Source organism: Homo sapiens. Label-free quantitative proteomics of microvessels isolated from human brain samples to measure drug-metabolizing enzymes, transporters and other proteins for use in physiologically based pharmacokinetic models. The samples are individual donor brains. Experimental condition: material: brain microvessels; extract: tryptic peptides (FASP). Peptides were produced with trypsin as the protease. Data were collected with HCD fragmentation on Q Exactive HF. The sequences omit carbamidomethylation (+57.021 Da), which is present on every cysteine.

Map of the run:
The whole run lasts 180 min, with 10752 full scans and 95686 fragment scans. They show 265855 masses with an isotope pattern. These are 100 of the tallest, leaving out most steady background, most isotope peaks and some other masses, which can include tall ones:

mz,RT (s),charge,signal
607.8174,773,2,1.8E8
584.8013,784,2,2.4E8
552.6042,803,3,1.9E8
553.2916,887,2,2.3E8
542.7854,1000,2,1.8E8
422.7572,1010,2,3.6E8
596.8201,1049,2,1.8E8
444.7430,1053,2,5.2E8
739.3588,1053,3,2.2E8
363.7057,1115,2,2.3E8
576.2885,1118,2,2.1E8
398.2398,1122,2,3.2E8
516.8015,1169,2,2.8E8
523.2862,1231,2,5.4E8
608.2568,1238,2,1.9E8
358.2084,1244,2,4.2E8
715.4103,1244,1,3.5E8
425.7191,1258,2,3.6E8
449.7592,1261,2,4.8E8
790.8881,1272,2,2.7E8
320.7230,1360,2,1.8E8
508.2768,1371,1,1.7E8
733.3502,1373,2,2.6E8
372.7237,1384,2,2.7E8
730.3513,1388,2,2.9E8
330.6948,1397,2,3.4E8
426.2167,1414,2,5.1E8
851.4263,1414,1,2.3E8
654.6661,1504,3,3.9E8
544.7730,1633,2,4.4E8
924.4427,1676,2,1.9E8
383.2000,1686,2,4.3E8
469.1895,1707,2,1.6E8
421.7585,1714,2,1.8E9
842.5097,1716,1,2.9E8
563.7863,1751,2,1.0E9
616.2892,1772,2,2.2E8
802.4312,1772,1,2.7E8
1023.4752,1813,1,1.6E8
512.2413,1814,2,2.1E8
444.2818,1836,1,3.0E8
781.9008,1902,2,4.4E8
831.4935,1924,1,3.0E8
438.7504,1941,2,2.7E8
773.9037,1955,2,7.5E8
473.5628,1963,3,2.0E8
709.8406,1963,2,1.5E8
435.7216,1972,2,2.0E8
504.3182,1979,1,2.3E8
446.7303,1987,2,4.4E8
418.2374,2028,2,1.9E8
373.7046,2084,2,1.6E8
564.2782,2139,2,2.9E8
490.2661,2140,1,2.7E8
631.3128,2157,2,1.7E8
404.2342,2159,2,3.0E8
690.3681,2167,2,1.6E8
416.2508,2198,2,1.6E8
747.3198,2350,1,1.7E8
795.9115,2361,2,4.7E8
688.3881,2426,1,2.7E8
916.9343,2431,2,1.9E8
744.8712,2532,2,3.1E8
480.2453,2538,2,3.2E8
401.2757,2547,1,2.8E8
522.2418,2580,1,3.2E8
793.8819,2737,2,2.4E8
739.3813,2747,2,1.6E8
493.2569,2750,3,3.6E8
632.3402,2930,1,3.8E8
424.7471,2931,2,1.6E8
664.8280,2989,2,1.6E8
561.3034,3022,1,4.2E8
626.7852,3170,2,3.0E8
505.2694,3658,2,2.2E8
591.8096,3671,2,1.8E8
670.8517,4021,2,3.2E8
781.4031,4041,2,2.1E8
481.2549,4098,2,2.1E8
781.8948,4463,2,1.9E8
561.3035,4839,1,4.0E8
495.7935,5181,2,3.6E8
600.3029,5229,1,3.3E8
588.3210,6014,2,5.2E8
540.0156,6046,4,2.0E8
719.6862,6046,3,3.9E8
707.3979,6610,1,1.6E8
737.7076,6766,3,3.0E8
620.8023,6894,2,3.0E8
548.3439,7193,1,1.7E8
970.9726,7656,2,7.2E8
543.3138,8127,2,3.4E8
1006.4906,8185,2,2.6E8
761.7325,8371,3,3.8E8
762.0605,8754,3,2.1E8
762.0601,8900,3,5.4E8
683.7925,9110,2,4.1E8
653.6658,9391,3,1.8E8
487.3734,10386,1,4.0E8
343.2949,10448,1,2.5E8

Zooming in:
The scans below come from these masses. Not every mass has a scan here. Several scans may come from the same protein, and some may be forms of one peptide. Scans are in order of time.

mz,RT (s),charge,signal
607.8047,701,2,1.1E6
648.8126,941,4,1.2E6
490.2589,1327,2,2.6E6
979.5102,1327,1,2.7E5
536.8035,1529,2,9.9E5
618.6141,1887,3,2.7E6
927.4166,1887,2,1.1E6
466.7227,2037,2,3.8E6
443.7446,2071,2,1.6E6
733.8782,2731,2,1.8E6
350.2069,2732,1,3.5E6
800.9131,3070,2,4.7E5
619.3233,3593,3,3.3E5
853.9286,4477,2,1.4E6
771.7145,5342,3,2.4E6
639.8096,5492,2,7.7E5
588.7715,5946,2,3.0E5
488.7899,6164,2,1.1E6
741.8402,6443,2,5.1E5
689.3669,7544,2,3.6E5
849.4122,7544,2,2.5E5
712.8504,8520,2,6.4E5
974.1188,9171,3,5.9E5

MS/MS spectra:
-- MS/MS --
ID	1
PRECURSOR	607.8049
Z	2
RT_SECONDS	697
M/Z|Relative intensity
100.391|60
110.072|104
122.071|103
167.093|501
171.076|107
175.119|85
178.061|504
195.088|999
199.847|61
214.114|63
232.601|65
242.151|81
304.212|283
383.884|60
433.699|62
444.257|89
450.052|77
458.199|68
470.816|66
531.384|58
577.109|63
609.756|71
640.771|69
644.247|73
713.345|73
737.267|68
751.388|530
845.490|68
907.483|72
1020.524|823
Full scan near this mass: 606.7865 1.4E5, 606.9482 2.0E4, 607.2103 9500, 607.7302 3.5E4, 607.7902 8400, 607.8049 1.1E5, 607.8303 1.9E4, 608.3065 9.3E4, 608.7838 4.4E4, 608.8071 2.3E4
Peak annotations: 175.119 -> y1+, 444.257 -> y4+, 751.388 -> y7+, 907.483 -> y9+, 1020.524 -> y10+, 195.088 -> b2+, 433.699 -> b9-H2O++, 167.093 -> a2+, 171.076 -> internal P(+15.99)G, 110.072 -> imm(H)
Best match: GHP(+15.99)GVP(+15.99)GHP(+15.99)GVR
Assignment confidence: low, 40%
From: Collagen alpha-4(IV) chain (COL4A4, P53420), if the peptide is right

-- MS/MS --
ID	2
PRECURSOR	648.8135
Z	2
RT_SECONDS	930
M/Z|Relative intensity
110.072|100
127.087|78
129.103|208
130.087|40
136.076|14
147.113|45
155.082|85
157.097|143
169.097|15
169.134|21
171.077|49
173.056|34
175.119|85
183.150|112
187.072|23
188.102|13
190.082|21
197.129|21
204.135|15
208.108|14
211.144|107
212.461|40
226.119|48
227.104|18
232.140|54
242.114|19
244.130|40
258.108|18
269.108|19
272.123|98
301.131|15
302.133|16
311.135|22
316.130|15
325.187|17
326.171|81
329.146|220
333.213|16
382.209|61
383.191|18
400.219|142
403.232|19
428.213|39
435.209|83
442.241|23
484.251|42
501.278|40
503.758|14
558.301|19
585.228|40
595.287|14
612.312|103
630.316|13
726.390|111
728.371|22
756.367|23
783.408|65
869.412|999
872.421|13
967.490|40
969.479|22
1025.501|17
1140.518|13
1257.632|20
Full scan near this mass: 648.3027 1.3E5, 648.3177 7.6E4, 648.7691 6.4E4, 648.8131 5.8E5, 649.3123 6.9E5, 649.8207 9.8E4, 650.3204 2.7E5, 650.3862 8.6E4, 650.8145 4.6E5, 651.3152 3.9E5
Peak annotations: 175.119 -> y1+, 232.140 -> y2+, 442.241 -> y4+, 612.312 -> y6+, 756.367 -> y8+, 869.412 -> y9+, 435.209 -> y9++, 1025.501 -> y11+, 1140.518 -> y12+, 157.097 -> b2+, 272.123 -> b3+, 329.146 -> b4+, 428.213 -> b5+, 595.287 -> y6-NH3+, 311.135 -> b4-H2O+, 129.103 -> a2+, 244.130 -> a3+, 400.219 -> a5+, 127.087 -> internal GP-CO, 155.082 -> internal GP, 171.077 -> internal P(+15.99)G, 173.056 -> internal DG, 258.108 -> internal P(+15.99)GS
Best match: GVDGVP(+15.99)GSP(+15.99)GPP(+15.99)GR
Assignment confidence: medium, 70%
From: Collagen alpha-4(IV) chain (COL4A4, P53420), if the peptide is right

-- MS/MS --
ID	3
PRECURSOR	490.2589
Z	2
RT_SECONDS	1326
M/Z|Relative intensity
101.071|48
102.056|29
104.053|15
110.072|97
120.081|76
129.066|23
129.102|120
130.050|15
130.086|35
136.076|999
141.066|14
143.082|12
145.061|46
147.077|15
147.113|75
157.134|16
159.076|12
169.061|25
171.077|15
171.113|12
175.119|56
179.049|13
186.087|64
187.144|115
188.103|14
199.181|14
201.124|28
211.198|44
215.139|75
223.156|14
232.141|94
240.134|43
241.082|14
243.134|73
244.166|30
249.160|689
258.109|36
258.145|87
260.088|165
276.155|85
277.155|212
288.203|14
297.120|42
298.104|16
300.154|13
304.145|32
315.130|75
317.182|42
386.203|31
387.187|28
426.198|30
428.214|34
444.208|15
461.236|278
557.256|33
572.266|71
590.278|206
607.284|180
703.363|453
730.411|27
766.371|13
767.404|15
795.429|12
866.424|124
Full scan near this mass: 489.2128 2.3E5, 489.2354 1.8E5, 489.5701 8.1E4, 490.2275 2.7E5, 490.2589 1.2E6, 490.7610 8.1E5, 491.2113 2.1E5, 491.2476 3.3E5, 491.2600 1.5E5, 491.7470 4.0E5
Peak annotations: 147.113 -> y1+, 276.155 -> y2+, 461.236 -> y4+, 590.278 -> y5+, 703.363 -> y6+, 866.424 -> y7+, 277.155 -> b2+, 129.102 -> y1-H2O+, 130.086 -> y1-NH3+, 258.145 -> y2-H2O+, 386.203 -> y3-H2O+, 387.187 -> y3-NH3+, 444.208 -> y4-NH3+, 572.266 -> y5-H2O+, 249.160 -> a2+, 186.087 -> internal GQ, 215.139 -> internal LE-CO, 243.134 -> internal LE, 258.109 -> internal QE, 297.120 -> internal EGQ-H2O, 300.154 -> internal LEG, 315.130 -> internal EGQ, 428.214 -> internal LEGQ, 101.071 -> imm(Q), 102.056 -> imm(E), 136.076 -> imm(Y)
Best match: LYLEGQEK
Assignment confidence: high, 99%
From: Collagen alpha-4(IV) chain (COL4A4, P53420)

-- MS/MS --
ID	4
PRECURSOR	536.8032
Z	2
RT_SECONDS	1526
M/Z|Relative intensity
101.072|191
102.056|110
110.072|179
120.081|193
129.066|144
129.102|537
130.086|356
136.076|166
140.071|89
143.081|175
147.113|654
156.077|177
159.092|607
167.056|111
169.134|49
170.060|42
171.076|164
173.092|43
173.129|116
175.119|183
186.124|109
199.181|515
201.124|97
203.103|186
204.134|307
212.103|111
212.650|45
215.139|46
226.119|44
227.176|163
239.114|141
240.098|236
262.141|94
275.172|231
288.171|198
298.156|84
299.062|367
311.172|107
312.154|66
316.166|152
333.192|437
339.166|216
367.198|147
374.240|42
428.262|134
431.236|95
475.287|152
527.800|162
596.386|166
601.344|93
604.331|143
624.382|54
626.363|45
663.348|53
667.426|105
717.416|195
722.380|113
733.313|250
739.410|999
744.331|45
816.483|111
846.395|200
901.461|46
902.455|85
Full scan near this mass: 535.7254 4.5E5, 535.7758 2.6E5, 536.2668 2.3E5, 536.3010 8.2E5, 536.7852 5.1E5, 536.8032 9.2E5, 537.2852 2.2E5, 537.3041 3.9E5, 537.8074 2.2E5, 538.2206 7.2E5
Peak annotations: 147.113 -> y1+, 204.134 -> y2+, 275.172 -> y3+, 374.240 -> y4+, 475.287 -> y5+, 604.331 -> y6+, 717.416 -> y7+, 816.483 -> y8+, 129.102 -> y1-H2O+, 130.086 -> y1-NH3+, 186.124 -> y2-H2O+, 239.114 -> b2-H2O+, 240.098 -> b2-NH3+, 339.166 -> b3-NH3+, 101.072 -> a1+, 527.800 -> precursor-H2O++, 102.056 -> imm(E)
Best match: QQVLETVAGK
Assignment confidence: high, 99%
From: Vascular endothelial growth factor receptor 1 (FLT1, P17948)

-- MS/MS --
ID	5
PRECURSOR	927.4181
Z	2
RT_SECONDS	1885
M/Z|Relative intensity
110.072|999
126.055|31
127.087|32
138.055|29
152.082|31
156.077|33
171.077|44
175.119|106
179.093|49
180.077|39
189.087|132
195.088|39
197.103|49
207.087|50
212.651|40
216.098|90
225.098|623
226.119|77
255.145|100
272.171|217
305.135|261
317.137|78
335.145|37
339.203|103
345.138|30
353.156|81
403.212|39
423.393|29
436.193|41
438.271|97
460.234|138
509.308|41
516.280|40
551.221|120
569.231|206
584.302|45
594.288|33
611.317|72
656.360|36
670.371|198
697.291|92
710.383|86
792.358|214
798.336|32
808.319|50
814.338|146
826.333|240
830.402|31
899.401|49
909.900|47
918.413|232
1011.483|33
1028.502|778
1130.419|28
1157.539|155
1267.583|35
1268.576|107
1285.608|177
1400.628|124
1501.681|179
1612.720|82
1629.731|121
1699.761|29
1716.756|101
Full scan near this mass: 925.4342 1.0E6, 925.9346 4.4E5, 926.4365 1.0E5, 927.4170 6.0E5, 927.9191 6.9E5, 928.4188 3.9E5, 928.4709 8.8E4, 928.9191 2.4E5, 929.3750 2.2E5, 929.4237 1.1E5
Peak annotations: 175.119 -> y1+, 272.171 -> y2+, 403.212 -> y3+, 460.234 -> y4+, 670.371 -> y6+, 830.402 -> y7+, 1028.502 -> y9+, 1157.539 -> y10+, 1285.608 -> y11+, 1400.628 -> y12+, 1501.681 -> y13+, 1629.731 -> y14+, 1716.756 -> y15+, 225.098 -> b2+, 353.156 -> b3+, 569.231 -> b5+, 697.291 -> b6+, 826.333 -> b7+, 255.145 -> y2-NH3+, 1011.483 -> y9-NH3+, 1267.583 -> y11-H2O+, 1268.576 -> y11-NH3+, 1612.720 -> y14-NH3+, 207.087 -> b2-H2O+, 335.145 -> b3-H2O+, 436.193 -> b4-H2O+, 551.221 -> b5-H2O+, 808.319 -> b7-H2O+, 197.103 -> a2+, 798.336 -> a7+, 918.413 -> precursor-H2O++, 216.098 -> internal SQ, 345.138 -> internal QTD, 110.072 -> imm(H)
Best match: HSQTDQEPTCPLGMPR
Assignment confidence: high, 99%
From: Collagen alpha-4(IV) chain (COL4A4, P53420)

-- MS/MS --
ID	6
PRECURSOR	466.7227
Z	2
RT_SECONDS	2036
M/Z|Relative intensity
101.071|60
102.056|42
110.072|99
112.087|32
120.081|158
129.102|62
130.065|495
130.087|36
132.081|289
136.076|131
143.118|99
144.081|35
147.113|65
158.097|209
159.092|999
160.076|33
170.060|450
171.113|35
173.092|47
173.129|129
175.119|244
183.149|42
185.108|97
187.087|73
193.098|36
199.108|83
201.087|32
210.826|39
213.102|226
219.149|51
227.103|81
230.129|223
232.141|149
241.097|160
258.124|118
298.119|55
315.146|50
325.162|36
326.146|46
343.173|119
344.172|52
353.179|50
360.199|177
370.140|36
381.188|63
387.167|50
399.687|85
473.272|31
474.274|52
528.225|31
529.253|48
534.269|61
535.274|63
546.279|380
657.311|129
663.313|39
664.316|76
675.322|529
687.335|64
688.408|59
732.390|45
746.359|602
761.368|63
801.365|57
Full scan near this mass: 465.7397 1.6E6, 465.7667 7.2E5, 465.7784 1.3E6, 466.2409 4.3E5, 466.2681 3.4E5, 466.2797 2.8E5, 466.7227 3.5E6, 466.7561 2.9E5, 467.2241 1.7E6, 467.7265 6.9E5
Peak annotations: 175.119 -> y1+, 232.141 -> y2+, 360.199 -> y3+, 546.279 -> y4+, 675.322 -> y5+, 746.359 -> y6+, 258.124 -> b2+, 387.167 -> b3+, 343.173 -> y3-NH3+, 529.253 -> y4-NH3+, 657.311 -> y5-H2O+, 230.129 -> a2+, 173.092 -> internal AE-CO, 201.087 -> internal AE, 315.146 -> internal WQ, 101.071 -> imm(Q), 102.056 -> imm(E), 112.087 -> imm(R-NH3), 159.092 -> imm(W)
Best match: WAEWQGR
Assignment confidence: high, 99%
From: Dehydrogenase/reductase SDR family member 7 (DHRS7, Q9Y394)

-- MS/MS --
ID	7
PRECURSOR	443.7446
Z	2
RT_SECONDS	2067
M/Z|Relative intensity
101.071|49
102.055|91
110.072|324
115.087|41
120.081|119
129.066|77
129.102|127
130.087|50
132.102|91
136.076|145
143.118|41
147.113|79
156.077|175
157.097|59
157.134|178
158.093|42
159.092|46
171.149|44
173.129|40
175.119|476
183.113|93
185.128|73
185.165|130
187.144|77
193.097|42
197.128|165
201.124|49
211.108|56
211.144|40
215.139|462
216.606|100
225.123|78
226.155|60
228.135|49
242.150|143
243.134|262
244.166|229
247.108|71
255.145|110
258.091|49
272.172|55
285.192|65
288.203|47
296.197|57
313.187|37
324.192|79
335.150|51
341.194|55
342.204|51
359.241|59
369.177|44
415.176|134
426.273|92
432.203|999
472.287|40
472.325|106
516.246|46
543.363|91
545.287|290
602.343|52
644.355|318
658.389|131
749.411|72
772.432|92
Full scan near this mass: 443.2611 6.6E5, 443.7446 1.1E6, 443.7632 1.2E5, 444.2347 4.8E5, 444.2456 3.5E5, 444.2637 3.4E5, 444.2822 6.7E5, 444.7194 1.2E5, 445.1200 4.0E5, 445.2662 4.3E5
Peak annotations: 175.119 -> y1+, 335.150 -> y2+, 432.203 -> y3+, 545.287 -> y4+, 644.355 -> y5+, 243.134 -> b2+, 342.204 -> b3+, 158.093 -> y1-NH3+, 415.176 -> y3-NH3+, 225.123 -> b2-H2O+, 324.192 -> b3-H2O+, 102.055 -> a1+, 215.139 -> a2+, 211.144 -> internal IP, 258.091 -> internal PC
Best match: ELVIPCR
Assignment confidence: high, 99%
From: Vascular endothelial growth factor receptor 1 (FLT1, P17948)

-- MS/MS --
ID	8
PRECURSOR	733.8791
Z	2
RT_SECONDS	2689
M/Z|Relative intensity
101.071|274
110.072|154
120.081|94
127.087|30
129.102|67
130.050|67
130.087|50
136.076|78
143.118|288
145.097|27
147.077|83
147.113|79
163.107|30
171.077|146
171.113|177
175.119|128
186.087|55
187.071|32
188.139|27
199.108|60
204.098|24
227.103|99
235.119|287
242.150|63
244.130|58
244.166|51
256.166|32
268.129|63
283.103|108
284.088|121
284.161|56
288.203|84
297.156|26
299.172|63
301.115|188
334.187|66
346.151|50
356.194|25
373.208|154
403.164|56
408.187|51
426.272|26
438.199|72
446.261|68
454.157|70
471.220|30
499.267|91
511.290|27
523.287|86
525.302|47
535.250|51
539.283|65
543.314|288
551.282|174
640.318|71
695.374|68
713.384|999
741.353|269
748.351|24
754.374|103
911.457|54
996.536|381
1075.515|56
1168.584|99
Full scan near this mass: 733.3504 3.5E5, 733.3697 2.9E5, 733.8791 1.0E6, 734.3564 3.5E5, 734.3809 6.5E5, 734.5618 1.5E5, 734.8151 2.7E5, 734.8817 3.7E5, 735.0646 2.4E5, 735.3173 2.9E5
Peak annotations: 147.113 -> y1+, 543.314 -> y5+, 713.384 -> y7+, 996.536 -> y10+, 1168.584 -> y12+, 171.113 -> b2+, 299.172 -> b3+, 356.194 -> b4+, 471.220 -> b5+, 754.374 -> b8+, 129.102 -> y1-H2O+, 130.087 -> y1-NH3+, 640.318 -> y13-NH3++, 143.118 -> a2+, 284.161 -> internal P(+15.99)GI, 301.115 -> internal QGD, 101.071 -> imm(Q)
Best match: GLQGDP(+15.99)GIP(+15.99)GP(+15.99)P(+15.99)GIK
Assignment confidence: medium, 70%
From: Collagen alpha-4(IV) chain (COL4A4, P53420), if the peptide is right

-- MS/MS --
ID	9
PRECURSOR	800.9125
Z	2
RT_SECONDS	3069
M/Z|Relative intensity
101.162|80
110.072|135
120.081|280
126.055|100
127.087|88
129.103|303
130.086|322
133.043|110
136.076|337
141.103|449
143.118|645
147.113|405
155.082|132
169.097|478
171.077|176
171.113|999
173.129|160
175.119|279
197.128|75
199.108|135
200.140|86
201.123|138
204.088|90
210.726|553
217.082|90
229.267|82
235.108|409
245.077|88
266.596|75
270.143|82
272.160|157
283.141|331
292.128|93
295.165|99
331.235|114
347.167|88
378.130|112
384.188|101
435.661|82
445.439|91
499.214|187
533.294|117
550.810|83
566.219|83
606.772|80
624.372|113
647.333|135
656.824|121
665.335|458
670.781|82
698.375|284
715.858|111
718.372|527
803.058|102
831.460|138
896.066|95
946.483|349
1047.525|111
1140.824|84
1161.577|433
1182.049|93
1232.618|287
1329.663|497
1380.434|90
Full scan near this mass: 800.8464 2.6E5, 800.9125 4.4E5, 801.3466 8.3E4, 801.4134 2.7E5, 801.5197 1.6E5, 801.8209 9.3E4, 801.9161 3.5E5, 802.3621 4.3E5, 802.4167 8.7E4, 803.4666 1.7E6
Peak annotations: 147.113 -> y1+, 331.235 -> y3+, 533.294 -> y5+, 647.333 -> y6+, 718.372 -> y7+, 831.460 -> y8+, 946.483 -> y9+, 1047.525 -> y10+, 1161.577 -> y11+, 1232.618 -> y12+, 1329.663 -> y13+, 665.335 -> y13++, 715.858 -> y14++, 171.113 -> b2+, 272.160 -> b3+, 129.103 -> y1-H2O+, 130.086 -> y1-NH3+, 656.824 -> y13-NH3++, 143.118 -> a2+, 141.103 -> internal PA-CO, 169.097 -> internal PA, 173.129 -> internal VT-CO, 199.108 -> internal TP, 201.123 -> internal VT, 217.082 -> internal TD, 270.143 -> internal TPA, 283.141 -> internal PAN, 384.188 -> internal TPAN, 499.214 -> internal PANTD
Best match: AVTPANTDLANSDALK
Assignment confidence: high, 99%
From: Dynamin-3 (DNM3, Q9UQ16)

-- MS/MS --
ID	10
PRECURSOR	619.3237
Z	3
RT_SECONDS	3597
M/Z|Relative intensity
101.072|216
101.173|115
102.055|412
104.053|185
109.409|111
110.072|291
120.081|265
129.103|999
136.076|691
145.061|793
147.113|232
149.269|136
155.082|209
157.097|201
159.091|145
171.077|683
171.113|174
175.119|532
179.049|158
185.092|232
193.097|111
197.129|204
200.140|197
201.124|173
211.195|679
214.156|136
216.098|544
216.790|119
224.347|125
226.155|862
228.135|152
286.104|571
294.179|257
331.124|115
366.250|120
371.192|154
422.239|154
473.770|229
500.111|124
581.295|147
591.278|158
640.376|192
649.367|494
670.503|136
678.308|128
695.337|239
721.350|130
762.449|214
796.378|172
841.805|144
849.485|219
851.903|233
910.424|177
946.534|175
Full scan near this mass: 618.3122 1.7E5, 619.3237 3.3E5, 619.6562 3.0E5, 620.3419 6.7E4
Peak annotations: 147.113 -> y1+, 294.179 -> y2+, 422.239 -> y3+, 649.367 -> y5+, 762.449 -> y6+, 849.485 -> y7+, 946.534 -> y8+, 473.770 -> y8++, 145.061 -> b2+, 216.098 -> b3+, 796.378 -> b8+, 910.424 -> b9+, 129.103 -> y1-H2O+, 581.295 -> internal PKPEE, 695.337 -> internal PKPEEN, 101.072 -> imm(Q), 102.055 -> imm(E), 120.081 -> imm(F)
Best match: SGAPKPEENPSLNIQFK
Assignment confidence: high, 99%
From: AP-3 complex subunit mu-1 (AP3M1, Q9Y2T2)

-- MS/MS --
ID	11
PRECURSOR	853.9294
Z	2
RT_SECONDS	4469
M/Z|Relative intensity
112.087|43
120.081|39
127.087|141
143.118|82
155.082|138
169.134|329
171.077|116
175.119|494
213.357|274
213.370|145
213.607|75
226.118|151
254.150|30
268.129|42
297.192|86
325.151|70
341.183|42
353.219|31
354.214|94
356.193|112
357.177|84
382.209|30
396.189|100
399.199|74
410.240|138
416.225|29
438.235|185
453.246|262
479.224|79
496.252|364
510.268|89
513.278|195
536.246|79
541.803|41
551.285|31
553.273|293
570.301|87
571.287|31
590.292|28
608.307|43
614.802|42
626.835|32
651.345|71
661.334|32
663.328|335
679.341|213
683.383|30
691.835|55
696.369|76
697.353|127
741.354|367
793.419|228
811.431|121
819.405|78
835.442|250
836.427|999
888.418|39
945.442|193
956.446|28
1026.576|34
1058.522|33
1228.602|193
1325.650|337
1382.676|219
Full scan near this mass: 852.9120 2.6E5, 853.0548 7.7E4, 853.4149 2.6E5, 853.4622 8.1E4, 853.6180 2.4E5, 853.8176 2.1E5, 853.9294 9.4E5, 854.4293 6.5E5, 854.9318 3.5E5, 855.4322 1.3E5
Peak annotations: 175.119 -> y1+, 571.287 -> y5+, 741.354 -> y7+, 888.418 -> y8+, 945.442 -> y9+, 1058.522 -> y10+, 1228.602 -> y12+, 614.802 -> y12++, 1325.650 -> y13+, 663.328 -> y13++, 1382.676 -> y14+, 691.835 -> y14++, 226.118 -> b3+, 382.209 -> b5+, 553.273 -> y5-H2O+, 354.214 -> a5+, 254.150 -> internal GPV, 268.129 -> internal GPP(+15.99), 325.151 -> internal GPP(+15.99)G, 341.183 -> internal P(+15.99)GLG, 438.235 -> internal PP(+15.99)GLG, 112.087 -> imm(R-NH3), 120.081 -> imm(F)
Best match: AGPVGPP(+15.99)GLGFP(+15.99)GPP(+15.99)GER
Assignment confidence: medium, 70%
From: Collagen alpha-4(IV) chain (COL4A4, P53420), if the peptide is right

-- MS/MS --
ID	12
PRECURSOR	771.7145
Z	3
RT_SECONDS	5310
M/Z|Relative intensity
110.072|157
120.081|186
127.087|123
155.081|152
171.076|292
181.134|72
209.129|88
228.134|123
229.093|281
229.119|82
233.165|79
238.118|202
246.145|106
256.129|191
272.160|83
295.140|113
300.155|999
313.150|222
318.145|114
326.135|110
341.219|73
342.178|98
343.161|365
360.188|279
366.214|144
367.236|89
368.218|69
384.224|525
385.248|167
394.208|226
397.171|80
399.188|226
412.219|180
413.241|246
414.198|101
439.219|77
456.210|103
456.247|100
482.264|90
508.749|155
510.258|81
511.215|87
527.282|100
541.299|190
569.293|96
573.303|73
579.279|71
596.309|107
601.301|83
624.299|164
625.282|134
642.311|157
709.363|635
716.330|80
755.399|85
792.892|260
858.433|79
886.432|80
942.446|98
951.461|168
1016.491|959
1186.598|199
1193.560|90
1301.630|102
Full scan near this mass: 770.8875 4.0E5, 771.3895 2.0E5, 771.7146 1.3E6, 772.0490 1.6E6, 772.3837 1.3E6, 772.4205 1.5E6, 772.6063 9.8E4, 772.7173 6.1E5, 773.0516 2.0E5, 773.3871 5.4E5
Peak annotations: 596.309 -> y6+, 709.363 -> y7+, 1016.491 -> y10+, 508.749 -> y10++, 1186.598 -> y12+, 1301.630 -> y13+, 792.892 -> y16++, 951.461 -> y19++, 155.081 -> b2+, 256.129 -> b3+, 313.150 -> b4+, 412.219 -> b5+, 642.311 -> y13-H2O++, 238.118 -> b3-H2O+, 295.140 -> b4-H2O+, 394.208 -> b5-H2O+, 127.087 -> a2+, 228.134 -> a3+, 384.224 -> a5+, 171.076 -> internal P(+15.99)G, 229.119 -> internal LD, 318.145 -> internal P(+15.99)GF, 343.161 -> internal GLDG, 399.188 -> internal P(+15.99)GLD, 456.210 -> internal P(+15.99)GLDG, 569.293 -> internal P(+15.99)GLDGI, 601.301 -> internal P(+15.99)GFP(+15.99)GL, 110.072 -> imm(H), 120.081 -> imm(F)
Best match: GPTGVP(+15.99)GFP(+15.99)GLDGIP(+15.99)GHP(+15.99)GPP(+15.99)GPR
Assignment confidence: very low, 35%
From: Collagen alpha-4(IV) chain (COL4A4, P53420), if the peptide is right

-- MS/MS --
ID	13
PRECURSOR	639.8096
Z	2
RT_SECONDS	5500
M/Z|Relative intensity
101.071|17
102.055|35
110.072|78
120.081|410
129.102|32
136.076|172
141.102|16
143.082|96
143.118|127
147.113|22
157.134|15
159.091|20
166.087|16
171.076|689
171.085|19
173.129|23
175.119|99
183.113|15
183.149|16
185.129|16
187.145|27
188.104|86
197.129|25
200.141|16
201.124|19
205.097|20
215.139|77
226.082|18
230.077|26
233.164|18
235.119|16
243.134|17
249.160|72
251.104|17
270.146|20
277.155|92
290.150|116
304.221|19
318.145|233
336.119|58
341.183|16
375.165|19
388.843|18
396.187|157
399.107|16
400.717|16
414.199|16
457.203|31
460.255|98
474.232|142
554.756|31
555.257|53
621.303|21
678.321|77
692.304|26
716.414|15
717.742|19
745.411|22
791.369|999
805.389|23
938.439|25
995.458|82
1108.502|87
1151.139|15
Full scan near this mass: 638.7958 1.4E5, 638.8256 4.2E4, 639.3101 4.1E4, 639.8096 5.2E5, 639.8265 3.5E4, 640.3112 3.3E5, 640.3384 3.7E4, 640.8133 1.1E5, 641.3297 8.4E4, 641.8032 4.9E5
Peak annotations: 175.119 -> y1+, 474.232 -> y4+, 621.303 -> y5+, 678.321 -> y6+, 791.369 -> y7+, 396.187 -> y7++, 938.439 -> y8+, 995.458 -> y9+, 1108.502 -> y10+, 554.756 -> y10++, 341.183 -> b4+, 805.389 -> b8+, 457.203 -> y4-NH3+, 143.118 -> a2+, 143.082 -> internal P(+15.99)G-CO, 171.076 -> internal P(+15.99)G, 205.097 -> internal GF, 318.145 -> internal P(+15.99)GF, 375.165 -> internal GFP(+15.99)G, 102.055 -> imm(E), 120.081 -> imm(F)
Best match: GLP(+15.99)GFP(+15.99)GFP(+15.99)GER
Assignment confidence: medium, 75%
From: Collagen alpha-4(IV) chain (COL4A4, P53420), if the peptide is right

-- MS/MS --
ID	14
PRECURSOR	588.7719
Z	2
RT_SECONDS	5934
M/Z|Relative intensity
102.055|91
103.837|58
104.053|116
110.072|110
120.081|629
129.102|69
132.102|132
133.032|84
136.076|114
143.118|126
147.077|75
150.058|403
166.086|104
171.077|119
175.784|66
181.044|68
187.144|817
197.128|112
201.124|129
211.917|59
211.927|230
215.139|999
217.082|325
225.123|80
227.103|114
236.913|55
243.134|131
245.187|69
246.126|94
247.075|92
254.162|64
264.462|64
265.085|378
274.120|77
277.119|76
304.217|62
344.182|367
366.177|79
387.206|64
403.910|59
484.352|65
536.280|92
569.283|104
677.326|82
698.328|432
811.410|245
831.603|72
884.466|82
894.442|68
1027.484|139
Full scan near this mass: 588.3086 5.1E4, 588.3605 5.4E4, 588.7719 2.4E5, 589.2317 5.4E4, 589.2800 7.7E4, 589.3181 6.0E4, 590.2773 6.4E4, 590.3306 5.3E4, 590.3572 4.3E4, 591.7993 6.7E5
Peak annotations: 150.058 -> y1+, 265.085 -> y2+, 254.162 -> b2+, 569.283 -> b4+, 698.328 -> b5+, 811.410 -> b6+, 1027.484 -> b8+, 247.075 -> y2-H2O+, 366.177 -> b3-NH3+, 894.442 -> b7-H2O+, 344.182 -> internal ELT, 102.055 -> imm(E), 104.053 -> imm(M)
Best match: RPEWELTDM
Assignment confidence: high, 99%
From: Dehydrogenase/reductase SDR family member 7 (DHRS7, Q9Y394)

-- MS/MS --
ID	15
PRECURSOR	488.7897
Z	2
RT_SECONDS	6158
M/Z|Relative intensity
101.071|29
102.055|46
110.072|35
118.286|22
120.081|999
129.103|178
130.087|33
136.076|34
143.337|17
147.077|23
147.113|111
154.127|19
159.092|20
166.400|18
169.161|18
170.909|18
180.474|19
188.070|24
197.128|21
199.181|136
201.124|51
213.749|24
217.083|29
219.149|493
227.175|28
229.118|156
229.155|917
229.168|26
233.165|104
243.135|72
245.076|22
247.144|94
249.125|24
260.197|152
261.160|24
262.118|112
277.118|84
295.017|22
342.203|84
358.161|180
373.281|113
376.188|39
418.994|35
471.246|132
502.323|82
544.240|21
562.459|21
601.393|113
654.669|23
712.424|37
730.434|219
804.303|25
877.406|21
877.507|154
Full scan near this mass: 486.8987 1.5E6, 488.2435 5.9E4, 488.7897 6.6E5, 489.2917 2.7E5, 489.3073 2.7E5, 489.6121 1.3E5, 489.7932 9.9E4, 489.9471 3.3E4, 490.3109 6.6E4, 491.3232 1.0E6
Peak annotations: 147.113 -> y1+, 260.197 -> y2+, 373.281 -> y3+, 502.323 -> y4+, 601.393 -> y5+, 730.434 -> y6+, 877.507 -> y7+, 247.144 -> b2+, 376.188 -> b3+, 129.103 -> y1-H2O+, 130.087 -> y1-NH3+, 712.424 -> y6-H2O+, 219.149 -> a2+, 199.181 -> internal LL-CO, 201.124 -> internal EV-CO, 227.175 -> internal LL, 229.118 -> internal EV, 243.135 -> internal EL, 249.125 -> internal FE-CO, 277.118 -> internal FE, 342.203 -> internal VEL, 358.161 -> internal EVE, 471.246 -> internal EVEL, 102.055 -> imm(E), 120.081 -> imm(F)
Best match: VFEVELLK
Assignment confidence: high, 99%
From: Peptidyl-prolyl cis-trans isomerase FKBP2 (FKBP2, P26885)

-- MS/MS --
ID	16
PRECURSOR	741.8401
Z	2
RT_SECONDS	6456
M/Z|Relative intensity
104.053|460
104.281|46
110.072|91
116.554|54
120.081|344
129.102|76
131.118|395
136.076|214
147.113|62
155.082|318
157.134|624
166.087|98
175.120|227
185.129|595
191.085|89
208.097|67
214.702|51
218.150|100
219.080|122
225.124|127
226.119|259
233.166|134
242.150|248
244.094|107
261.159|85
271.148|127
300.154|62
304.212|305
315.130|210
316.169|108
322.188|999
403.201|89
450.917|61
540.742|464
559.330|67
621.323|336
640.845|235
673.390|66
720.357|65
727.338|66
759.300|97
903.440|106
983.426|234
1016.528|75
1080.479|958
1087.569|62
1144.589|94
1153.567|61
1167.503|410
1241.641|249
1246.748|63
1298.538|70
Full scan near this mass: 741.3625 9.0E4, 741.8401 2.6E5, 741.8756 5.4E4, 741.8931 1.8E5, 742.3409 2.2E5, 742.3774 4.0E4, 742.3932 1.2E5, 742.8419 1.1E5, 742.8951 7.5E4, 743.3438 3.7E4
Peak annotations: 175.120 -> y1+, 322.188 -> y2+, 983.426 -> y8+, 1080.479 -> y9+, 540.742 -> y9++, 1167.503 -> y10+, 185.129 -> b2+, 316.169 -> b3+, 403.201 -> b4+, 157.134 -> a2+, 155.082 -> internal PG, 191.085 -> internal MS-CO, 219.080 -> internal MS, 104.053 -> imm(M), 120.081 -> imm(F)
Best match: ALMSPGSCLEDFR
Assignment confidence: high, 99%
From: Collagen alpha-4(IV) chain (COL4A4, P53420)

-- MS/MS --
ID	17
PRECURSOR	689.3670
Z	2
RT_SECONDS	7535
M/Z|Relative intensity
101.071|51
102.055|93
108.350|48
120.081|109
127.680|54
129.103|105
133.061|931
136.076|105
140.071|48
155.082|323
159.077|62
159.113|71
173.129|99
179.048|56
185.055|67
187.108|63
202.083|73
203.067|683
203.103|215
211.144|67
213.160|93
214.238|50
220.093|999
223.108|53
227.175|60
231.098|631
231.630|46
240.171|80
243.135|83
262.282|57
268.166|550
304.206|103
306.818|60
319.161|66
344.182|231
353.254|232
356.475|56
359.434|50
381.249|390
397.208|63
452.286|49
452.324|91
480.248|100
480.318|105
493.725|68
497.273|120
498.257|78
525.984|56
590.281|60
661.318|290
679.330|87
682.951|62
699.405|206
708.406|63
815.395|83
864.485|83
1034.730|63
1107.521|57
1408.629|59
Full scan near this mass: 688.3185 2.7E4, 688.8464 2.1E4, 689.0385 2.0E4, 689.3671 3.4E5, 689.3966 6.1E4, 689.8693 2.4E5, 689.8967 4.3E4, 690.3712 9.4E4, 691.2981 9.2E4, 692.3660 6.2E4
Peak annotations: 133.061 -> y1+, 220.093 -> y2+, 319.161 -> y3+, 699.405 -> y7+, 231.098 -> b2+, 344.182 -> b3+, 679.330 -> b6+, 202.083 -> y2-H2O+, 203.067 -> y2-NH3+, 397.208 -> b4-H2O+, 498.257 -> b5-H2O+, 661.318 -> b6-H2O+, 815.395 -> b8-H2O+, 203.103 -> a2+, 155.082 -> internal PG, 159.113 -> internal VS-CO, 187.108 -> internal VS, 213.160 -> internal IV, 227.175 -> internal II, 243.135 -> internal EL, 268.166 -> internal PGI, 381.249 -> internal PGII, 480.318 -> internal PGIIV, 102.055 -> imm(E), 136.076 -> imm(Y)
Best match: TELATYPGIIVSN
Assignment confidence: high, 99%
From: Dehydrogenase/reductase SDR family member 7 (DHRS7, Q9Y394)

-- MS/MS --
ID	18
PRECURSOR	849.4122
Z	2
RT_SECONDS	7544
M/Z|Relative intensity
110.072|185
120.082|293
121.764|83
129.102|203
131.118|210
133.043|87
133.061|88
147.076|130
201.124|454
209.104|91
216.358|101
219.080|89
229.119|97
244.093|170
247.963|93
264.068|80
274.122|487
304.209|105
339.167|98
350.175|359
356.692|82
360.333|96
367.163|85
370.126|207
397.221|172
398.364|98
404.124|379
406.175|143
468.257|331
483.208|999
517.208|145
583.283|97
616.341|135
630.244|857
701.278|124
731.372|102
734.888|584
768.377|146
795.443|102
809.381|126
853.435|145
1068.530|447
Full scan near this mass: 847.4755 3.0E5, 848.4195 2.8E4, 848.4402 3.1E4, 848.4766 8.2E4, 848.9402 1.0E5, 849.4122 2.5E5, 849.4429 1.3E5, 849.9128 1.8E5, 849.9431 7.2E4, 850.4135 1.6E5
Peak annotations: 147.076 -> y1+, 397.221 -> y3+, 468.257 -> y4+, 583.283 -> y5+, 795.443 -> y7+, 1068.530 -> y10+, 274.122 -> b2+, 517.208 -> b4+, 404.124 -> internal CDQ, 110.072 -> imm(H), 133.043 -> imm(C(cam))
Best match: ICDQISDAVLDAHLQ
Assignment confidence: high, 99%
From: S-adenosylmethionine synthase isoform type-2 (MAT2A, P31153)

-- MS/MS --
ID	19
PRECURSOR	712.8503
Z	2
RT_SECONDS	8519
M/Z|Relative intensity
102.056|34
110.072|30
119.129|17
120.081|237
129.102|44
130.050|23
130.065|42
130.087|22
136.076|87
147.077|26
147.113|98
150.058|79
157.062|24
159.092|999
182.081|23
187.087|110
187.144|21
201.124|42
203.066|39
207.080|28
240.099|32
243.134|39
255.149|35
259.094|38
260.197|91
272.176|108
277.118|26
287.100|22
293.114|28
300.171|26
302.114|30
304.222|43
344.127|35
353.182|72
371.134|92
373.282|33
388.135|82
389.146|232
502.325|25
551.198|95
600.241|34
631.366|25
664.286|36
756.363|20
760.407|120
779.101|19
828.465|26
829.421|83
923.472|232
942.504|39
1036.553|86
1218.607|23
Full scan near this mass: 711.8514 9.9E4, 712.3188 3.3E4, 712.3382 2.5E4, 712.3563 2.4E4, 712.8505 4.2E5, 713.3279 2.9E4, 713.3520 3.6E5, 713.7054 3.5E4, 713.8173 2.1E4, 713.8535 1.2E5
Peak annotations: 147.113 -> y1+, 260.197 -> y2+, 373.282 -> y3+, 502.325 -> y4+, 631.366 -> y5+, 760.407 -> y6+, 923.472 -> y7+, 1036.553 -> y8+, 203.066 -> b2+, 389.146 -> b3+, 129.102 -> y1-H2O+, 130.087 -> y1-NH3+, 371.134 -> b3-H2O+, 243.134 -> internal EI, 259.094 -> internal EE, 272.176 -> internal WL-CO, 293.114 -> internal YE, 300.171 -> internal WL, 302.114 -> internal DW, 388.135 -> internal EEE, 551.198 -> internal YEEE, 102.056 -> imm(E), 136.076 -> imm(Y), 159.092 -> imm(W)
Best match: SDWLYEEEILK
Assignment confidence: high, 99%
From: A-type potassium channel modulatory protein DPP6 (DPP6, P42658)

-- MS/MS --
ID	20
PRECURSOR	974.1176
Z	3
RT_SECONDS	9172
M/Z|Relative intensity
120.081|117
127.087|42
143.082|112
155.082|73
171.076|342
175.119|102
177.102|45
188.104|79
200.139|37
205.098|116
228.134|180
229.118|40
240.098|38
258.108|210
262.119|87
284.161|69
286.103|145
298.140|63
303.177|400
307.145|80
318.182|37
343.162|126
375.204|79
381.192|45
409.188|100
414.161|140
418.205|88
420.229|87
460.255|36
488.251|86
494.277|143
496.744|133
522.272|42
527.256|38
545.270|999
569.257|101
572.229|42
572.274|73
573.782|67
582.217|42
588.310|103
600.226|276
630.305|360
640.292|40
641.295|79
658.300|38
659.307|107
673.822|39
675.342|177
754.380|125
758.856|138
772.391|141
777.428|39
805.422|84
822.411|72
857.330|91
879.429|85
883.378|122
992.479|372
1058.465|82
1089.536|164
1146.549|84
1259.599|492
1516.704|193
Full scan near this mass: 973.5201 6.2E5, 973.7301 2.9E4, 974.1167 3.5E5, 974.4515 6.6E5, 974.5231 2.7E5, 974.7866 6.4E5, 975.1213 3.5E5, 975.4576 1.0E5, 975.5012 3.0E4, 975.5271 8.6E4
Peak annotations: 175.119 -> y1+, 303.177 -> y3+, 418.205 -> y4+, 588.310 -> y6+, 675.342 -> y7+, 822.411 -> y8+, 879.429 -> y9+, 992.479 -> y10+, 496.744 -> y10++, 1089.536 -> y11+, 545.270 -> y11++, 1146.549 -> y12+, 573.782 -> y12++, 1259.599 -> y13+, 630.305 -> y13++, 673.822 -> y14++, 1516.704 -> y16+, 758.856 -> y16++, 1058.465 -> y22++, 205.098 -> b2+, 318.182 -> b3+, 375.204 -> b4+, 522.272 -> b5+, 805.422 -> b8+, 177.102 -> a2+, 494.277 -> a5+, 777.428 -> a8+, 127.087 -> internal GP-CO, 143.082 -> internal P(+15.99)G-CO, 155.082 -> internal GP, 171.076 -> internal P(+15.99)G, 229.118 -> internal ID, 240.098 -> internal P(+15.99)GS-H2O, 258.108 -> internal P(+15.99)GS, 284.161 -> internal P(+15.99)GL, 286.103 -> internal P(+15.99)GD, 343.162 -> internal GIDG, 414.161 -> internal P(+15.99)GDQ, 569.257 -> internal P(+15.99)GLP(+15.99)GD, 600.226 -> internal P(+15.99)GDQGE, 120.081 -> imm(F)
Best match: GFIGFP(+15.99)GLP(+15.99)GDQGEP(+15.99)GSP(+15.99)GPP(+15.99)GFSGIDGAR
Assignment confidence: medium, 70%
From: Collagen alpha-4(IV) chain (COL4A4, P53420), if the peptide is right

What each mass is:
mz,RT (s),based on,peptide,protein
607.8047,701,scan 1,GHP(+15.99)GVP(+15.99)GHP(+15.99)GVR (only a guess),"COL4A4, if the peptide is right"
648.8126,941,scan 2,GVDGVP(+15.99)GSP(+15.99)GPP(+15.99)GR (uncertain),"COL4A4, if the peptide is right"
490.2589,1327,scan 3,LYLEGQEK,COL4A4
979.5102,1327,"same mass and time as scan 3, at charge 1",LYLEGQEK,COL4A4
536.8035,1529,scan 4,QQVLETVAGK,FLT1
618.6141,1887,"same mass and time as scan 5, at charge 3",HSQTDQEPTCPLGMPR,COL4A4
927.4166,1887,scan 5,HSQTDQEPTCPLGMPR,COL4A4
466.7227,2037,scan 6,WAEWQGR,DHRS7
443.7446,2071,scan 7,ELVIPCR,FLT1
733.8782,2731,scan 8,GLQGDP(+15.99)GIP(+15.99)GP(+15.99)P(+15.99)GIK (uncertain),"COL4A4, if the peptide is right"
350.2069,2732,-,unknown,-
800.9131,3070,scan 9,AVTPANTDLANSDALK,DNM3
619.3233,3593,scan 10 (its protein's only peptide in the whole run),SGAPKPEENPSLNIQFK,AP3M1 (rests on one peptide)
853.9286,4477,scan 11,AGPVGPP(+15.99)GLGFP(+15.99)GPP(+15.99)GER (uncertain),"COL4A4, if the peptide is right"
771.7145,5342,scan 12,GPTGVP(+15.99)GFP(+15.99)GLDGIP(+15.99)GHP(+15.99)GPP(+15.99)GPR (only a guess),"COL4A4, if the peptide is right"
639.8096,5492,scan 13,GLP(+15.99)GFP(+15.99)GFP(+15.99)GER (uncertain),"COL4A4, if the peptide is right"
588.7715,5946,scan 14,RPEWELTDM,DHRS7
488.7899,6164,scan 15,VFEVELLK,FKBP2
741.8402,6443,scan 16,ALMSPGSCLEDFR,COL4A4
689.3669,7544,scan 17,TELATYPGIIVSN,DHRS7
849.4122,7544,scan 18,ICDQISDAVLDAHLQ,MAT2A
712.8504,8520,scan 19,SDWLYEEEILK,DPP6
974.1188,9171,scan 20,GFIGFP(+15.99)GLP(+15.99)GDQGEP(+15.99)GSP(+15.99)GPP(+15.99)GFSGIDGAR (uncertain),"COL4A4, if the peptide is right"

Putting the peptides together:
- Scans 3, 5 and 16: 3 peptides of Collagen alpha-4(IV) chain (COL4A4, P53420). These scans cover residues 1471-1486, 1494-1501 and 1615-1627 of its 1690 residues. Scans 1, 2, 8, 11, 12, 13 and 20 may belong here too.
- Scans 4 and 7: 2 peptides of Vascular endothelial growth factor receptor 1 (FLT1, P17948). These scans cover residues 153-159 and 341-350 of its 1338 residues.
- Scans 6, 14 and 17: 3 peptides of Dehydrogenase/reductase SDR family member 7 (DHRS7, Q9Y394). These scans cover residues 36-51 and 219-231 of its 339 residues.